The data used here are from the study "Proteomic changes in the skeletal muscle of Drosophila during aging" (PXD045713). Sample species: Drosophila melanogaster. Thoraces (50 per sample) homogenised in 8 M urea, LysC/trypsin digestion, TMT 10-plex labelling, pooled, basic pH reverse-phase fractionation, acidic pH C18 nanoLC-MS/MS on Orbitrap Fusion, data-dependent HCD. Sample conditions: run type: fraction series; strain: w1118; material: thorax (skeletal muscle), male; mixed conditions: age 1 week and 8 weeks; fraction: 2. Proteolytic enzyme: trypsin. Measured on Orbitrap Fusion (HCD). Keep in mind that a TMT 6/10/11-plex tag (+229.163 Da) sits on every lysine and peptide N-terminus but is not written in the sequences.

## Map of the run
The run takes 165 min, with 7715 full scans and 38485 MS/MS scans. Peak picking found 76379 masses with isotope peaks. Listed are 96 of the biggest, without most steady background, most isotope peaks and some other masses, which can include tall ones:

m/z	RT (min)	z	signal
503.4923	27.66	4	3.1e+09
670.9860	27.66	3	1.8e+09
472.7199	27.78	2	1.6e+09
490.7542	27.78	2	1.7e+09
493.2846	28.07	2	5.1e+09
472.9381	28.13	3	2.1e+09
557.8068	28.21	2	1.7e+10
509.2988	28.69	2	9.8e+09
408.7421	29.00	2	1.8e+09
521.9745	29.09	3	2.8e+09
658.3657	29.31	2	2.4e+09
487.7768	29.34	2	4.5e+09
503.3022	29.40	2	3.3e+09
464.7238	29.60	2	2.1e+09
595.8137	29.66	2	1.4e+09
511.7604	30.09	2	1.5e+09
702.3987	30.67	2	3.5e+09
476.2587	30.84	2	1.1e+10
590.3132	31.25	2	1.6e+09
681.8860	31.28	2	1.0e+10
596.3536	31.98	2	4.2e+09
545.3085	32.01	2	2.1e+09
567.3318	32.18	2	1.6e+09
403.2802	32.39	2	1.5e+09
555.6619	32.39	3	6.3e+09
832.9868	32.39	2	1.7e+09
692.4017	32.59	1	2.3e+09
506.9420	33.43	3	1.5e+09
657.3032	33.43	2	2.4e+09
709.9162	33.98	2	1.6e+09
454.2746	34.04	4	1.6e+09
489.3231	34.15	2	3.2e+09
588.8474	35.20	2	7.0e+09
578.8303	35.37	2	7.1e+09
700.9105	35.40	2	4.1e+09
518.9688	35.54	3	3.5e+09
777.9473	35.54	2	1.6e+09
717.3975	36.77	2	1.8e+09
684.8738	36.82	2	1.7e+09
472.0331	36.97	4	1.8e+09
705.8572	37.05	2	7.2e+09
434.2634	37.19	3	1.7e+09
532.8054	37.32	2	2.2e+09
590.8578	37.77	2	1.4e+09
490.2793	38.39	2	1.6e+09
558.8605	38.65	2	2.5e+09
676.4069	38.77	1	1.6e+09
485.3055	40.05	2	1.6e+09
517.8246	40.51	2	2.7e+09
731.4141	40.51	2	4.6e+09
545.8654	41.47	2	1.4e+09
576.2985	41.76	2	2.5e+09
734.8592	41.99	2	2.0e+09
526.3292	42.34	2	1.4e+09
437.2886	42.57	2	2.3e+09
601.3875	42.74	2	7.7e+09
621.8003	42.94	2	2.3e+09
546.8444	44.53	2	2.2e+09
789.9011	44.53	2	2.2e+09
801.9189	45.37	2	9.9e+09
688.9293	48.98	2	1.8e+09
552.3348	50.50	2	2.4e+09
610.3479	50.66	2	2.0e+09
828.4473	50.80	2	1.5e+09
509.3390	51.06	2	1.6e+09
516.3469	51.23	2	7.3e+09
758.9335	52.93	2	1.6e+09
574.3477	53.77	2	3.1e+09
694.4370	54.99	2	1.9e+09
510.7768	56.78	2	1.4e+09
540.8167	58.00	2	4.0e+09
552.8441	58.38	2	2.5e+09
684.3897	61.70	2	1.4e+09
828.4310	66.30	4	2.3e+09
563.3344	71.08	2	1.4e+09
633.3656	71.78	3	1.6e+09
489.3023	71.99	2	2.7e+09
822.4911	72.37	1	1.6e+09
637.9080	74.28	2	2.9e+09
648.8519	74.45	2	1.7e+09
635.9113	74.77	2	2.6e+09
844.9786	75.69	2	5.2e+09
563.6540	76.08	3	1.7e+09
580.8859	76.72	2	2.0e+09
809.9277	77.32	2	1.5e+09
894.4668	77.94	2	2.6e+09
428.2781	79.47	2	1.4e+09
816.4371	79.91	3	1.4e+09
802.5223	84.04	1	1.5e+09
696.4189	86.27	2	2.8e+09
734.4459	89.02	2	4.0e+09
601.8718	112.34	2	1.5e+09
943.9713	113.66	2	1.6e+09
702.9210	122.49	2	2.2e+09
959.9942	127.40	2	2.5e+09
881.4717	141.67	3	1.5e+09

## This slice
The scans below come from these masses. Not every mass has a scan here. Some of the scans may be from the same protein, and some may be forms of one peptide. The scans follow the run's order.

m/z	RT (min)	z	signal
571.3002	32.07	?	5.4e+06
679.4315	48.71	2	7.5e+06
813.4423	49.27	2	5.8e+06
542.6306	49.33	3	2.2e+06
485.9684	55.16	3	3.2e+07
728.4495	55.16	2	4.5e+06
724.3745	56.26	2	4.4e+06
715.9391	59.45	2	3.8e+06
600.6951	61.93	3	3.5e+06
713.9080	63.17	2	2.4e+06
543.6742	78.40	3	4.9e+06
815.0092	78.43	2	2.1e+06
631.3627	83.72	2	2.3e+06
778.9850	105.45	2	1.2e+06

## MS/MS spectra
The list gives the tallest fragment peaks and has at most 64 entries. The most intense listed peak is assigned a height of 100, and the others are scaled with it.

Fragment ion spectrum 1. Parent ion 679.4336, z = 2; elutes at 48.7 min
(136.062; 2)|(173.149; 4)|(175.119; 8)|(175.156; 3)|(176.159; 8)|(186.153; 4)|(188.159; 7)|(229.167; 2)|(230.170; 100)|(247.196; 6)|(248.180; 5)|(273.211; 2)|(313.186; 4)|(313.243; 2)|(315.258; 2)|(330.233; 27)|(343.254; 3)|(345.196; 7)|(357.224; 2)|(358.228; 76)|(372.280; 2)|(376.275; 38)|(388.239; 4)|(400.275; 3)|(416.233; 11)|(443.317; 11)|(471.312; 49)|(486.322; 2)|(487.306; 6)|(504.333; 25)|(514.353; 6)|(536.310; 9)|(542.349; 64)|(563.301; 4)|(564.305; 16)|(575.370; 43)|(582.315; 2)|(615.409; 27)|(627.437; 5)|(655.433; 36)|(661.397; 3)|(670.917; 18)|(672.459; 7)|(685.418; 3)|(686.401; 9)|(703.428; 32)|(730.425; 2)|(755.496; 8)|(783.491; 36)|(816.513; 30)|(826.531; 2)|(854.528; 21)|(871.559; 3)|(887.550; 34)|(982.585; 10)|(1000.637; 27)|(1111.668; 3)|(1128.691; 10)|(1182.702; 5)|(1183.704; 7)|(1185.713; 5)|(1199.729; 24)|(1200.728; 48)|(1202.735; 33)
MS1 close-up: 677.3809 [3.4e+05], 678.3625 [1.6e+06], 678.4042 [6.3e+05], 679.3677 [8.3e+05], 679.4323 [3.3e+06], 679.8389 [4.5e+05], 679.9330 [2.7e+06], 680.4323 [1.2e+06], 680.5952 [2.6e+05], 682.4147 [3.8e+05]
Call: QLALQAQK - very high, 99%
Matched peaks:
ion	m/z
cleaved tag	230.170
int(ALQ)	313.186
a1	330.233
b1	358.228
y1	376.275
a2	443.317
b2	471.312
y2-H2O	486.322
y2-NH3	487.306
y2	504.333
a3	514.353
b3	542.349
y3	575.370
a4	627.437
b4	655.433
precursor-NH3²⁺	670.917
y4-H2O	685.418
y4-NH3	686.401
y4	703.428
a5	755.496
b5	783.491
y5	816.513
a6	826.531
b6	854.528
y6	887.550
b7	982.585
y7	1000.637

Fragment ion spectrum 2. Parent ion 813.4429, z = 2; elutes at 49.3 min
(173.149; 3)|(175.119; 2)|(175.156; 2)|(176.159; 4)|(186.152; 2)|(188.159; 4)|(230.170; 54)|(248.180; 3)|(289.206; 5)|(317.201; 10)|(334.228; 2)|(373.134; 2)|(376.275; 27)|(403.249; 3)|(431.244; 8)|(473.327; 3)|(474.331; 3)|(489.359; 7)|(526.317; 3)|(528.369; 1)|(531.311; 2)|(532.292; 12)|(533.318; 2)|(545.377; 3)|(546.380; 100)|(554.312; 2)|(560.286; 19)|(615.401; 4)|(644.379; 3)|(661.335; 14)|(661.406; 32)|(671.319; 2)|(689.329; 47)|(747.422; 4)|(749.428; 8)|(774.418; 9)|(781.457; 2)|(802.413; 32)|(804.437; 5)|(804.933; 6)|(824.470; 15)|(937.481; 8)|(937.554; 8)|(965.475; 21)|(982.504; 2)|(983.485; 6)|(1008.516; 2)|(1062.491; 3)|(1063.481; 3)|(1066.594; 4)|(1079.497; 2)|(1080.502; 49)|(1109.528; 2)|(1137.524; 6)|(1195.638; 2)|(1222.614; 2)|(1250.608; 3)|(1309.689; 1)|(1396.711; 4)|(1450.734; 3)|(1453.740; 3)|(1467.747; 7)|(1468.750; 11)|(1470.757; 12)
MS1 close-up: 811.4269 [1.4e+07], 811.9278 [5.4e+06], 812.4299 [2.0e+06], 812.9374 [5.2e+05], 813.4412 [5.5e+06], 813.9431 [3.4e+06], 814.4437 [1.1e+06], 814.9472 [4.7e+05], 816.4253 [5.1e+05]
Call: SNEELYDGLK - very high, 99%
Matched peaks:
ion	m/z
cleaved tag	230.170
a1	289.206
b1	317.201
int(NEE)	373.134
y1	376.275
a2	403.249
b2	431.244
y2	489.359
y3-H2O	528.369
a3	532.292
y3	546.380
b3	560.286
y4-NH3	644.379
a4	661.335
y4	661.406
b4-H2O	671.319
b4	689.329
a5	774.418
b5	802.413
precursor-H2O²⁺	804.437
precursor-NH3²⁺	804.933
y5	824.470
a6	937.481
y6	937.554
b6	965.475
b7-H2O	1062.491
b7-NH3	1063.481
y7	1066.594
b7	1080.502
a8	1109.528
b8	1137.524
y8	1195.638
a9	1222.614
b9	1250.608
y9	1309.689

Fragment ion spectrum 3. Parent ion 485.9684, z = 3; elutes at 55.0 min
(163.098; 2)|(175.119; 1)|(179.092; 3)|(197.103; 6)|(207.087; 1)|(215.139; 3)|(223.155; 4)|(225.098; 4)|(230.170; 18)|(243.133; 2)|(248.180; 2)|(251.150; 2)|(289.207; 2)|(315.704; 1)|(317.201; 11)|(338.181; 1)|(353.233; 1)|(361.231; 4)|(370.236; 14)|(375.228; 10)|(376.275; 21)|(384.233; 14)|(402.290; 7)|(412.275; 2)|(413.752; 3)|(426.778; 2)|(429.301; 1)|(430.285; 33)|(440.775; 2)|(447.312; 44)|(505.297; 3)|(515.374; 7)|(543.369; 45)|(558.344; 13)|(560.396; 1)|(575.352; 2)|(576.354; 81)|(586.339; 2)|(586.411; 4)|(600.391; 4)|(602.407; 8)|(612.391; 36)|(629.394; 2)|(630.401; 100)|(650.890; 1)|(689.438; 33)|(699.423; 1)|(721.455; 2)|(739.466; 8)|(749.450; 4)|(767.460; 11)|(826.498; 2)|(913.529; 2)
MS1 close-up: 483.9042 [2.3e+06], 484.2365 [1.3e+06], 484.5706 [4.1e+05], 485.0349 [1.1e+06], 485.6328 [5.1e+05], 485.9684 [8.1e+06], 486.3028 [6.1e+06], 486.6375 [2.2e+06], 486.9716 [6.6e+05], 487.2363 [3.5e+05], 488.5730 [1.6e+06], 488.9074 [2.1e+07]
Call: SLISHIEAK - very high, 99%
Matched peaks:
ion	m/z
int(SH-CO)	197.103
int(SH-H2O)	207.087
int(IE-CO)	215.139
int(HI-CO)	223.155
int(SH)	225.098
cleaved tag	230.170
int(IE)	243.133
int(HI)	251.150
a1	289.207
b1	317.201
int(ISH)	338.181
b5-H2O²⁺	375.228
y1	376.275
b5²⁺	384.233
a2	402.290
b2-H2O	412.275
y5²⁺	413.752
y2-H2O	429.301
b2	430.285
b6²⁺	440.775
y2	447.312
b7²⁺	505.297
a3	515.374
b3	543.369
y3-H2O	558.344
y3	576.354
a4	602.407
b4-H2O	612.391
b4	630.401
y4	689.438
a5	739.466
b5-H2O	749.450
b5	767.460
y5	826.498
y6	913.529

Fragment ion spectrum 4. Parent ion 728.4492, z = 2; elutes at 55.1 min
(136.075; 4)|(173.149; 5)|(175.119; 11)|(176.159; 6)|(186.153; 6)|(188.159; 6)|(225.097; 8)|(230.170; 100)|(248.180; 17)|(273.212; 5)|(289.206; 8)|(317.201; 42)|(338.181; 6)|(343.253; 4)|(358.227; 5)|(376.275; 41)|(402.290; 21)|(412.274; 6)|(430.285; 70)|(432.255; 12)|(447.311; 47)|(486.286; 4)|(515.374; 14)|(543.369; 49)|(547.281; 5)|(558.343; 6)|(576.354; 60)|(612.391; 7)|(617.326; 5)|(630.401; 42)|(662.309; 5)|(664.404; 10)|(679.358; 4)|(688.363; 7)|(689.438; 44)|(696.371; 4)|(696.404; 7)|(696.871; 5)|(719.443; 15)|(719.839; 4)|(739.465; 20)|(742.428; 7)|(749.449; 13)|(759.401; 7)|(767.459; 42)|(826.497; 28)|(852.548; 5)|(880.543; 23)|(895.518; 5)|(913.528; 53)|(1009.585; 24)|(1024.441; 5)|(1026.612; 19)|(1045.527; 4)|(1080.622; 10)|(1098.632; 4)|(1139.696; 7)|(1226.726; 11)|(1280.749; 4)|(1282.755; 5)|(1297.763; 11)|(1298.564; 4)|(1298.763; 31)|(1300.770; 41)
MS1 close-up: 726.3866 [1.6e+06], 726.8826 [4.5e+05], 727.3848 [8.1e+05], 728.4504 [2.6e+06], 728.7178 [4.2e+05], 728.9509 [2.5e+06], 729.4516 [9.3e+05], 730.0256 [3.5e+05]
Same neutral mass as scan 3, in a different charge state and at about the same time. Shared peaks include that scan's b4, b5, y1, y2, y3, y4, y5 and y6.
Call: SLISHIEAK - very high, 99%
Matched peaks:
ion	m/z
int(SH)	225.097
cleaved tag	230.170
a1	289.206
b1	317.201
int(ISH)	338.181
y1	376.275
a2	402.290
b2-H2O	412.274
b2	430.285
y2	447.311
a3	515.374
b3	543.369
y3-H2O	558.343
y3	576.354
b4-H2O	612.391
b4	630.401
y4	689.438
precursor-H2O²⁺	719.443
a5	739.465
b5-H2O	749.449
b5	767.459
y5	826.497
a6	852.548
b6	880.543
y6-H2O	895.518
y6	913.528
b7	1009.585
y7	1026.612
b8	1080.622
y8	1139.696

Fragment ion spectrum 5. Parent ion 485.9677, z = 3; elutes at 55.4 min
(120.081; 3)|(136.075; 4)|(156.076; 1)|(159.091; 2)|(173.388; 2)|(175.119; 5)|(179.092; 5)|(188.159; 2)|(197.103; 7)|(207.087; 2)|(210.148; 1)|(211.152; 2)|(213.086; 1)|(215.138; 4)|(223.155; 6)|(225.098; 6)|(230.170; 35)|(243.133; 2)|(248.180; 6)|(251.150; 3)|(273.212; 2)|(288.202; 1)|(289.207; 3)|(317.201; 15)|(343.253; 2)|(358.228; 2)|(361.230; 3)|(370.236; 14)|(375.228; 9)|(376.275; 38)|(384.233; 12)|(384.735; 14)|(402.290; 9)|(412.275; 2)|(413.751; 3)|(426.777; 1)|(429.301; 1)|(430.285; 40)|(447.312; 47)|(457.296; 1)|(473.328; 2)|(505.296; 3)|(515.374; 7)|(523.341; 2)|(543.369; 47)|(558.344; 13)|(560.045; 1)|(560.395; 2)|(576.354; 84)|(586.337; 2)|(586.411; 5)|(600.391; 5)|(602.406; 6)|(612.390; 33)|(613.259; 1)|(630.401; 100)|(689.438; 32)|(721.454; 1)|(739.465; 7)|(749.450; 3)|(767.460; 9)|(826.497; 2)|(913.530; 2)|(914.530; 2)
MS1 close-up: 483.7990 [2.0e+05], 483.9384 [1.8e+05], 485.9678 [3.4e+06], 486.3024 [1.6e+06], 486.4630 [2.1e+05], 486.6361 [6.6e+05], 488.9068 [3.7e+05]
Same precursor as scan 3 and at about the same time. The peaks in common include scan 3's b7²⁺, y1, y2, y3, y4, y5, y5²⁺ and y6.
Call: SLISHIEAK - very high, 99%
Matched peaks:
ion	m/z
int(SH-CO)	197.103
int(SH-H2O)	207.087
int(IE-CO)	215.138
int(HI-CO)	223.155
int(SH)	225.098
cleaved tag	230.170
int(IE)	243.133
int(HI)	251.150
a1	289.207
b1	317.201
b5-H2O²⁺	375.228
y1	376.275
b5²⁺	384.233
a2	402.290
b2-H2O	412.275
y5²⁺	413.751
y2-H2O	429.301
b2	430.285
y2	447.312
b7²⁺	505.296
a3	515.374
b3	543.369
y3-H2O	558.344
y3	576.354
a4	602.406
b4-H2O	612.390
b4	630.401
y4	689.438
a5	739.465
b5-H2O	749.450
b5	767.460
y5	826.497
y6	913.530
y6 isotope	914.530

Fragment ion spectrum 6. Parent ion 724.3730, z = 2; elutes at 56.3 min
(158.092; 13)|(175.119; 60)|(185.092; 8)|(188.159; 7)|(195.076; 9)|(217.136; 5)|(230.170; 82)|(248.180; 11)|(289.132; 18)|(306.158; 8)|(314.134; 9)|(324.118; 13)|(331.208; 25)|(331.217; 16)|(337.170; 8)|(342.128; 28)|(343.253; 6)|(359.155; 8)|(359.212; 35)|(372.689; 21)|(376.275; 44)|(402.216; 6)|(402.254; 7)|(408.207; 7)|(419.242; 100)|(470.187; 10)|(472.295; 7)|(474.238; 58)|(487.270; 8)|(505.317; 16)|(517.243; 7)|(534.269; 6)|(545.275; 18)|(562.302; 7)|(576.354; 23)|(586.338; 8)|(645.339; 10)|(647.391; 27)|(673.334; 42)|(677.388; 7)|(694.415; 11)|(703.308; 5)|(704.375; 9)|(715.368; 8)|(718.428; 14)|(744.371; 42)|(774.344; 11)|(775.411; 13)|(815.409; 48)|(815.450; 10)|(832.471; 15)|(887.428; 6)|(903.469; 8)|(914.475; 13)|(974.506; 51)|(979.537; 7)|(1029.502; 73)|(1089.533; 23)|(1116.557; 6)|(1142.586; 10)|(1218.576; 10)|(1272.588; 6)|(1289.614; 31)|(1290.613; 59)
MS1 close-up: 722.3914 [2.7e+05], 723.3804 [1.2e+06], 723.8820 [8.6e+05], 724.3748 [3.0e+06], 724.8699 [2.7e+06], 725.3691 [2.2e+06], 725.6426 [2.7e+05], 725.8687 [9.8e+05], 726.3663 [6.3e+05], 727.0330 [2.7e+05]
Call: EDAQAAVDLMR - very high, 99%
Matched peaks:
ion	m/z
y1-NH3	158.092
y1	175.119
cleaved tag	230.170
y2-NH3	289.132
y2	306.158
a1	331.217
b1	359.212
y3-NH3	402.216
y3	419.242
b2	474.238
y4-NH3	517.243
y4	534.269
b3	545.275
a4	645.339
b4	673.334
y6	704.375
precursor-H2O²⁺	715.368
b5	744.371
y7	775.411
b6	815.409
y8	903.469
b7	914.475
y9	974.506
b8	1029.502
y10	1089.533
b9	1142.586

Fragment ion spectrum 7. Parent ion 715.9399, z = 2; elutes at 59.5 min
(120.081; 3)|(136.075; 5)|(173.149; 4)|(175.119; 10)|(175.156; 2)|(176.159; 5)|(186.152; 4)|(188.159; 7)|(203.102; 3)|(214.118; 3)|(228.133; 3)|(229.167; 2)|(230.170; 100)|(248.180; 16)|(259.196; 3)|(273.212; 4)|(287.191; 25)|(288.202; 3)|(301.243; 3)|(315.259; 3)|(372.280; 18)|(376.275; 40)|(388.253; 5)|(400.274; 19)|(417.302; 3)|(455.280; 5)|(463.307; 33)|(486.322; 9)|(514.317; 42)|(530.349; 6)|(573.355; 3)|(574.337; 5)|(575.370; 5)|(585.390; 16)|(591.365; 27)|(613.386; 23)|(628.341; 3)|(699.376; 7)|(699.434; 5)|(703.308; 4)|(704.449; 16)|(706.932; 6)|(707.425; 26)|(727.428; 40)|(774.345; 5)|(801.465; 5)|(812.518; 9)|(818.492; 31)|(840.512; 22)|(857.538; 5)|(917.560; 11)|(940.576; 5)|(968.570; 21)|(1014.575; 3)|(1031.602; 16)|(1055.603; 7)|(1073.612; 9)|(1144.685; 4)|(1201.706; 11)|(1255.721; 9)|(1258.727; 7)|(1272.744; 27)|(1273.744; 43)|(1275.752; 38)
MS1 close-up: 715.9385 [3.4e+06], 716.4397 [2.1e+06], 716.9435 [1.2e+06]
Call: GLNVNLQSK - very high, 99%
Matched peaks:
ion	m/z
int(NV)	214.118
int(LN)	228.133
cleaved tag	230.170
a1	259.196
b1	287.191
a2	372.280
y1	376.275
b2	400.274
y2	463.307
a3	486.322
b3	514.317
y3-H2O	573.355
y3-NH3	574.337
a4	585.390
y3	591.365
b4	613.386
a5	699.434
y4	704.449
precursor-H2O²⁺	706.932
precursor-NH3²⁺	707.425
b5	727.428
y5-NH3	801.465
a6	812.518
y5	818.492
b6	840.512
y6	917.560
a7	940.576
b7	968.570
y7-NH3	1014.575
y7	1031.602
b8	1055.603
y8	1144.685

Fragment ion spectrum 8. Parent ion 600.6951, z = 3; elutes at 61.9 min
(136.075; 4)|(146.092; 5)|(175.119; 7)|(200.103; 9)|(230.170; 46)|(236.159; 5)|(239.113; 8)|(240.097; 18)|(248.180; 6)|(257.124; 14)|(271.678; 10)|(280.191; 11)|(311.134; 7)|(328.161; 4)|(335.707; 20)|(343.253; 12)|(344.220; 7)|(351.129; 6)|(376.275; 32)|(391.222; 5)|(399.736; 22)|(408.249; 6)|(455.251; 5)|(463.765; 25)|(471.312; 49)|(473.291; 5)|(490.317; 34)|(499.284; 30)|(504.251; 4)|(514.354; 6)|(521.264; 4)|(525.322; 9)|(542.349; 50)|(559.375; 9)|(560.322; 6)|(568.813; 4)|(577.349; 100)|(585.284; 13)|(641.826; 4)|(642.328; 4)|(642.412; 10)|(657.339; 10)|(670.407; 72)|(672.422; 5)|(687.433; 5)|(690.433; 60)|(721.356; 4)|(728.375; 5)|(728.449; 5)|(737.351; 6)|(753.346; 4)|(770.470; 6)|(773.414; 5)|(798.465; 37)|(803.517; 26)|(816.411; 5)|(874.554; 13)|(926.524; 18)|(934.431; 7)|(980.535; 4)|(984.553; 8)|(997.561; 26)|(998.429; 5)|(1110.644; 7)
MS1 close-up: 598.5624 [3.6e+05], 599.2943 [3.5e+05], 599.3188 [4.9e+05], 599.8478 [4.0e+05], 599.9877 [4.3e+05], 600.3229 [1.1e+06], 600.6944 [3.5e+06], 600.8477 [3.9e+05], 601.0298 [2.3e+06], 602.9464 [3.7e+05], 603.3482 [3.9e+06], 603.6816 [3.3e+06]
Call: LQAQQQALLSNK - very high, 99%
Matched peaks:
ion	m/z
int(QA)	200.103
cleaved tag	230.170
int(QQ)	257.124
int(QAQ)	328.161
b1	343.253
y1	376.275
b2	471.312
y2-NH3	473.291
y2	490.317
a3	514.354
b3-NH3	525.322
b3	542.349
y3-NH3	560.322
y3	577.349
a4	642.412
b4	670.407
y4-H2O	672.422
y4	690.433
a5	770.470
b5	798.465
y5	803.517
y6	874.554
b6	926.524
b7-NH3	980.535
b7	997.561
b8	1110.644

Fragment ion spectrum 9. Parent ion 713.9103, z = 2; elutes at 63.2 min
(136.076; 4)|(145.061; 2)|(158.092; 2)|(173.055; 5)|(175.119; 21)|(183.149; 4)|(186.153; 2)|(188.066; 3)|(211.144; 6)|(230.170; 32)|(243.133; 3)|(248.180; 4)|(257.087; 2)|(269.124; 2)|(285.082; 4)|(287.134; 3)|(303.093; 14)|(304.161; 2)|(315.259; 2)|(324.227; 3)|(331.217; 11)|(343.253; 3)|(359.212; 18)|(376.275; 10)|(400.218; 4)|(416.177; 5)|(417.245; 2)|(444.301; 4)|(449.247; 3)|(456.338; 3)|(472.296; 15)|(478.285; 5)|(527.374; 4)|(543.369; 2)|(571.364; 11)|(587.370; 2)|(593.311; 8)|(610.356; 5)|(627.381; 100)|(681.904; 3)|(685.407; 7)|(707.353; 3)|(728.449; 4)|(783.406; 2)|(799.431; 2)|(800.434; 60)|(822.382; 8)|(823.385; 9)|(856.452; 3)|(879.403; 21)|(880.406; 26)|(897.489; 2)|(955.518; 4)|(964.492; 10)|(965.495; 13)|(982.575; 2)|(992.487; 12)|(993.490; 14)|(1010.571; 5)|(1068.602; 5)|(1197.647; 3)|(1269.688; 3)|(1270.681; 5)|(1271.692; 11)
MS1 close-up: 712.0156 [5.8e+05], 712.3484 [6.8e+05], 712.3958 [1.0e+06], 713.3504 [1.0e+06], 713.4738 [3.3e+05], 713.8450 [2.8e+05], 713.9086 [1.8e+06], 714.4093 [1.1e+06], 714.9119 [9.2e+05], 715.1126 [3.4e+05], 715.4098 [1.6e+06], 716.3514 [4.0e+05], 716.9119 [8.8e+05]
Call: ELVNDPIIER - very high, 99%
Matched peaks:
ion	m/z
y1-NH3	158.092
y1	175.119
int(PI-CO)	183.149
int(PI)	211.144
cleaved tag	230.170
int(IE)	243.133
y2-NH3	287.134
y2	304.161
int(PII)	324.227
a1	331.217
b1	359.212
y3-NH3	400.218
y3	417.245
a2	444.301
b2	472.296
a3	543.369
b3	571.364
y5-NH3	610.356
y5	627.381
b4	685.407
b5-NH3	783.406
b5	800.434
y7	856.452
b6	897.489
y8	955.518
a7	982.575
b7	1010.571
y9	1068.602

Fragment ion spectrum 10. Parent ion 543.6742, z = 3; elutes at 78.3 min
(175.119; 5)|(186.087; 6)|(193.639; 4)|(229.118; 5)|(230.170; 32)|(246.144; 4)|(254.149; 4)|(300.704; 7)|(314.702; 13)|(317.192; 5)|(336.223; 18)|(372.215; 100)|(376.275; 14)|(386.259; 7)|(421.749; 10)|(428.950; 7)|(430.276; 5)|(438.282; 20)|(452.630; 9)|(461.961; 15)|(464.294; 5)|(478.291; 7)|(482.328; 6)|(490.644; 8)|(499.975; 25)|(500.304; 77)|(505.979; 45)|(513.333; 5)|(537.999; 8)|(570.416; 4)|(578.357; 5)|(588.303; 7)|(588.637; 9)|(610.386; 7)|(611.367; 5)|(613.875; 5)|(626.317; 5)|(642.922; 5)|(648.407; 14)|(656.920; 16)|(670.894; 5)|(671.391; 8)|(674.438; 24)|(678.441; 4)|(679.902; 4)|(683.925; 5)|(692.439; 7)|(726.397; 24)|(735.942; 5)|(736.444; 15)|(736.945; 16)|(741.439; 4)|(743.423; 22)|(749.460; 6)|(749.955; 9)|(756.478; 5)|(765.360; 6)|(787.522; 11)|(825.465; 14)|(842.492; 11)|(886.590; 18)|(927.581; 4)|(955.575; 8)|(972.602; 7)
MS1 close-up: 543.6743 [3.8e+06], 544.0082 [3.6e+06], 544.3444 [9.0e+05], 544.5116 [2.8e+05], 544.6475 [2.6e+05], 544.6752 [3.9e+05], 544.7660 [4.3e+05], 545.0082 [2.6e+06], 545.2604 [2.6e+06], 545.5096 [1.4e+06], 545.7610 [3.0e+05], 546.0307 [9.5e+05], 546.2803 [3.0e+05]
Call: RLEDVIKANI - very high, 99%
Matched peaks:
ion	m/z
int(AN)	186.087
b1²⁺	193.639
y2-NH3	229.118
cleaved tag	230.170
y2	246.144
b3²⁺	314.702
b4²⁺	372.215
b5²⁺	421.749
b6²⁺	478.291
b2-NH3	482.328
precursor-NH3³⁺	537.999
int(VIK)	570.416
b3-H2O	610.386
b3-NH3	611.367
b7-NH3²⁺	648.407
b7²⁺	656.920
y4	674.438
b8-NH3²⁺	683.925
b8²⁺	692.439
b4-NH3	726.397
b4	743.423
b9²⁺	749.460
b9²⁺ isotope	749.955
y5	787.522
b5-NH3	825.465
b5	842.492
y6	886.590
a6	927.581
b6	955.575

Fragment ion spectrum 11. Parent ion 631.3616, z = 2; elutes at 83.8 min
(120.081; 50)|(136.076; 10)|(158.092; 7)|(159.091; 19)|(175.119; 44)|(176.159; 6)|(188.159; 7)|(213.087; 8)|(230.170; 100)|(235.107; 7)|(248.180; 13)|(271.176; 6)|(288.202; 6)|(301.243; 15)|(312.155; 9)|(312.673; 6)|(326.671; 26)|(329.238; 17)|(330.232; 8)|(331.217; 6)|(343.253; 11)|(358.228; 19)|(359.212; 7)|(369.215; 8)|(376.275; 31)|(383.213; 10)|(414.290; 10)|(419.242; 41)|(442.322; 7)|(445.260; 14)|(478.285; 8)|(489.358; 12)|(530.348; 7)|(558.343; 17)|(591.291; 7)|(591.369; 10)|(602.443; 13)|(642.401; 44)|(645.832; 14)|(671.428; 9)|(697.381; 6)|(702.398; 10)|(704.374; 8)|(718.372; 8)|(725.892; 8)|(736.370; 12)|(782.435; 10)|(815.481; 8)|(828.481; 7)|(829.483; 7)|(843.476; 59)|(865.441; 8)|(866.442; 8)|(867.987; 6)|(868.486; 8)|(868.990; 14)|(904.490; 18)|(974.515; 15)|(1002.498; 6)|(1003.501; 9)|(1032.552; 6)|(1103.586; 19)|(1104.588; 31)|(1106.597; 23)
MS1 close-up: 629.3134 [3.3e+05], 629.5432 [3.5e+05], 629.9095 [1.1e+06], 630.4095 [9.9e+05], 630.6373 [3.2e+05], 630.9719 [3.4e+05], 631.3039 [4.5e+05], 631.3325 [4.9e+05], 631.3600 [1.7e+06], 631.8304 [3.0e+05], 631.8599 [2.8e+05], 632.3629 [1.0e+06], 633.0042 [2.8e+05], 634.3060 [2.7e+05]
Call: QSILGDMLR - very high, 99%
Matched peaks:
ion	m/z
y1-NH3	158.092
y1	175.119
cleaved tag	230.170
y2-NH3	271.176
y2	288.202
a1	330.232
b1	358.228
y3	419.242
b2	445.260
a3	530.348
b3	558.343
y5	591.291
b4	671.428
y6	704.374
a6	815.481
b6	843.476
y8	904.490
b7	974.515

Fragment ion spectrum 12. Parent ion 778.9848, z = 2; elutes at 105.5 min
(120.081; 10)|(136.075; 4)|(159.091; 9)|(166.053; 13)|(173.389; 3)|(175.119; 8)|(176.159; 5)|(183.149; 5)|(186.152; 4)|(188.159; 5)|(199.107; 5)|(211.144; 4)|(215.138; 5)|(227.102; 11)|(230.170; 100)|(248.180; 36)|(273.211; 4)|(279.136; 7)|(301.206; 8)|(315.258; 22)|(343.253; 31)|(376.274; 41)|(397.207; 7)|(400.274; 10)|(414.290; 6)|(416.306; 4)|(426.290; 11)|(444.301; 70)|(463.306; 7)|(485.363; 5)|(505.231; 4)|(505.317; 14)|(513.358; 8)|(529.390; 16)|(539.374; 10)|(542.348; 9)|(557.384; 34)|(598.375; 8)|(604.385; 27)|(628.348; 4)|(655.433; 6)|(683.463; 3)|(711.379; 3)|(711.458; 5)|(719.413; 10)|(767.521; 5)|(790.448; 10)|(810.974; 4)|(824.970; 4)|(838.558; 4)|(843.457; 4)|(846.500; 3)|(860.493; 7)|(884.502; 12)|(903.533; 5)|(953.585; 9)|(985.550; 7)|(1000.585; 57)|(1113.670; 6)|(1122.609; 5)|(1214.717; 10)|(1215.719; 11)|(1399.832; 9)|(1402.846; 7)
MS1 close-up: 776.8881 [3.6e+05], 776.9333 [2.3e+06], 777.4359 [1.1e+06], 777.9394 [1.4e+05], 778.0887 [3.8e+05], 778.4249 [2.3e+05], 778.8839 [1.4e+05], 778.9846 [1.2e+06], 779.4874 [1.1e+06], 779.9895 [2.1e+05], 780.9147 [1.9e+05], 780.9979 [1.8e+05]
Call: ITIPLADVEK - very high, 99%
Matched peaks:
ion	m/z
int(IP-CO)	183.149
int(IP)	211.144
int(TI)	215.138
cleaved tag	230.170
a1	315.258
b1	343.253
y1	376.274
int(PLAD)	397.207
a2	416.306
b2-H2O	426.290
b2	444.301
y2	505.317
a3	529.390
b3-H2O	539.374
b3	557.384
y3	604.385
y4	719.413
b5	767.521
y5	790.448
b6	838.558
y6	903.533
b7	953.585
y7	1000.585
y8	1113.670
y9	1214.717
y9 isotope	1215.719

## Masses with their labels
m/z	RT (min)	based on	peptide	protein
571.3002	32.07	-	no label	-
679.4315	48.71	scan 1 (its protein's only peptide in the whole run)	QLALQAQK	SKI3 (rests on one peptide)
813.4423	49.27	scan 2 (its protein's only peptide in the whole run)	SNEELYDGLK	Gclm (rests on one peptide)
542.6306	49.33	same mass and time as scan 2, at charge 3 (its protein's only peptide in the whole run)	SNEELYDGLK	Gclm (rests on one peptide)
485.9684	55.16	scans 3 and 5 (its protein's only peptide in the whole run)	SLISHIEAK	HL01515p (Q9VM11) (rests on one peptide)
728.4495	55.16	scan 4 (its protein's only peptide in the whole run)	SLISHIEAK	HL01515p (Q9VM11) (rests on one peptide)
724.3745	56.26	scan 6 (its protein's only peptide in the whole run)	EDAQAAVDLMR	SD22712p (Q8MRU8) (rests on one peptide)
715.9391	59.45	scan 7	GLNVNLQSK	FI04528p (B5X0K8)
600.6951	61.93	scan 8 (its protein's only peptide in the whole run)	LQAQQQALLSNK	Shawn (rests on one peptide)
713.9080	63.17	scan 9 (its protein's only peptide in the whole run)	ELVNDPIIER	mag (rests on one peptide)
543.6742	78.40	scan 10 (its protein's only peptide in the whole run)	RLEDVIKANI	Trx2 (rests on one peptide)
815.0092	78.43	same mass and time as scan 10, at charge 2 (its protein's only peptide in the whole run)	RLEDVIKANI	Trx2 (rests on one peptide)
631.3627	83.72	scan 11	QSILGDMLR	FI04528p (B5X0K8)
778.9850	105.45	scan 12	ITIPLADVEK	GluProRS

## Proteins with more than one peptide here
- Scans 7 and 11: 2 peptides of FI04528p (CG31284-RA, B5X0K8). These scans cover residues 206-214 and 594-602 of its 986 residues.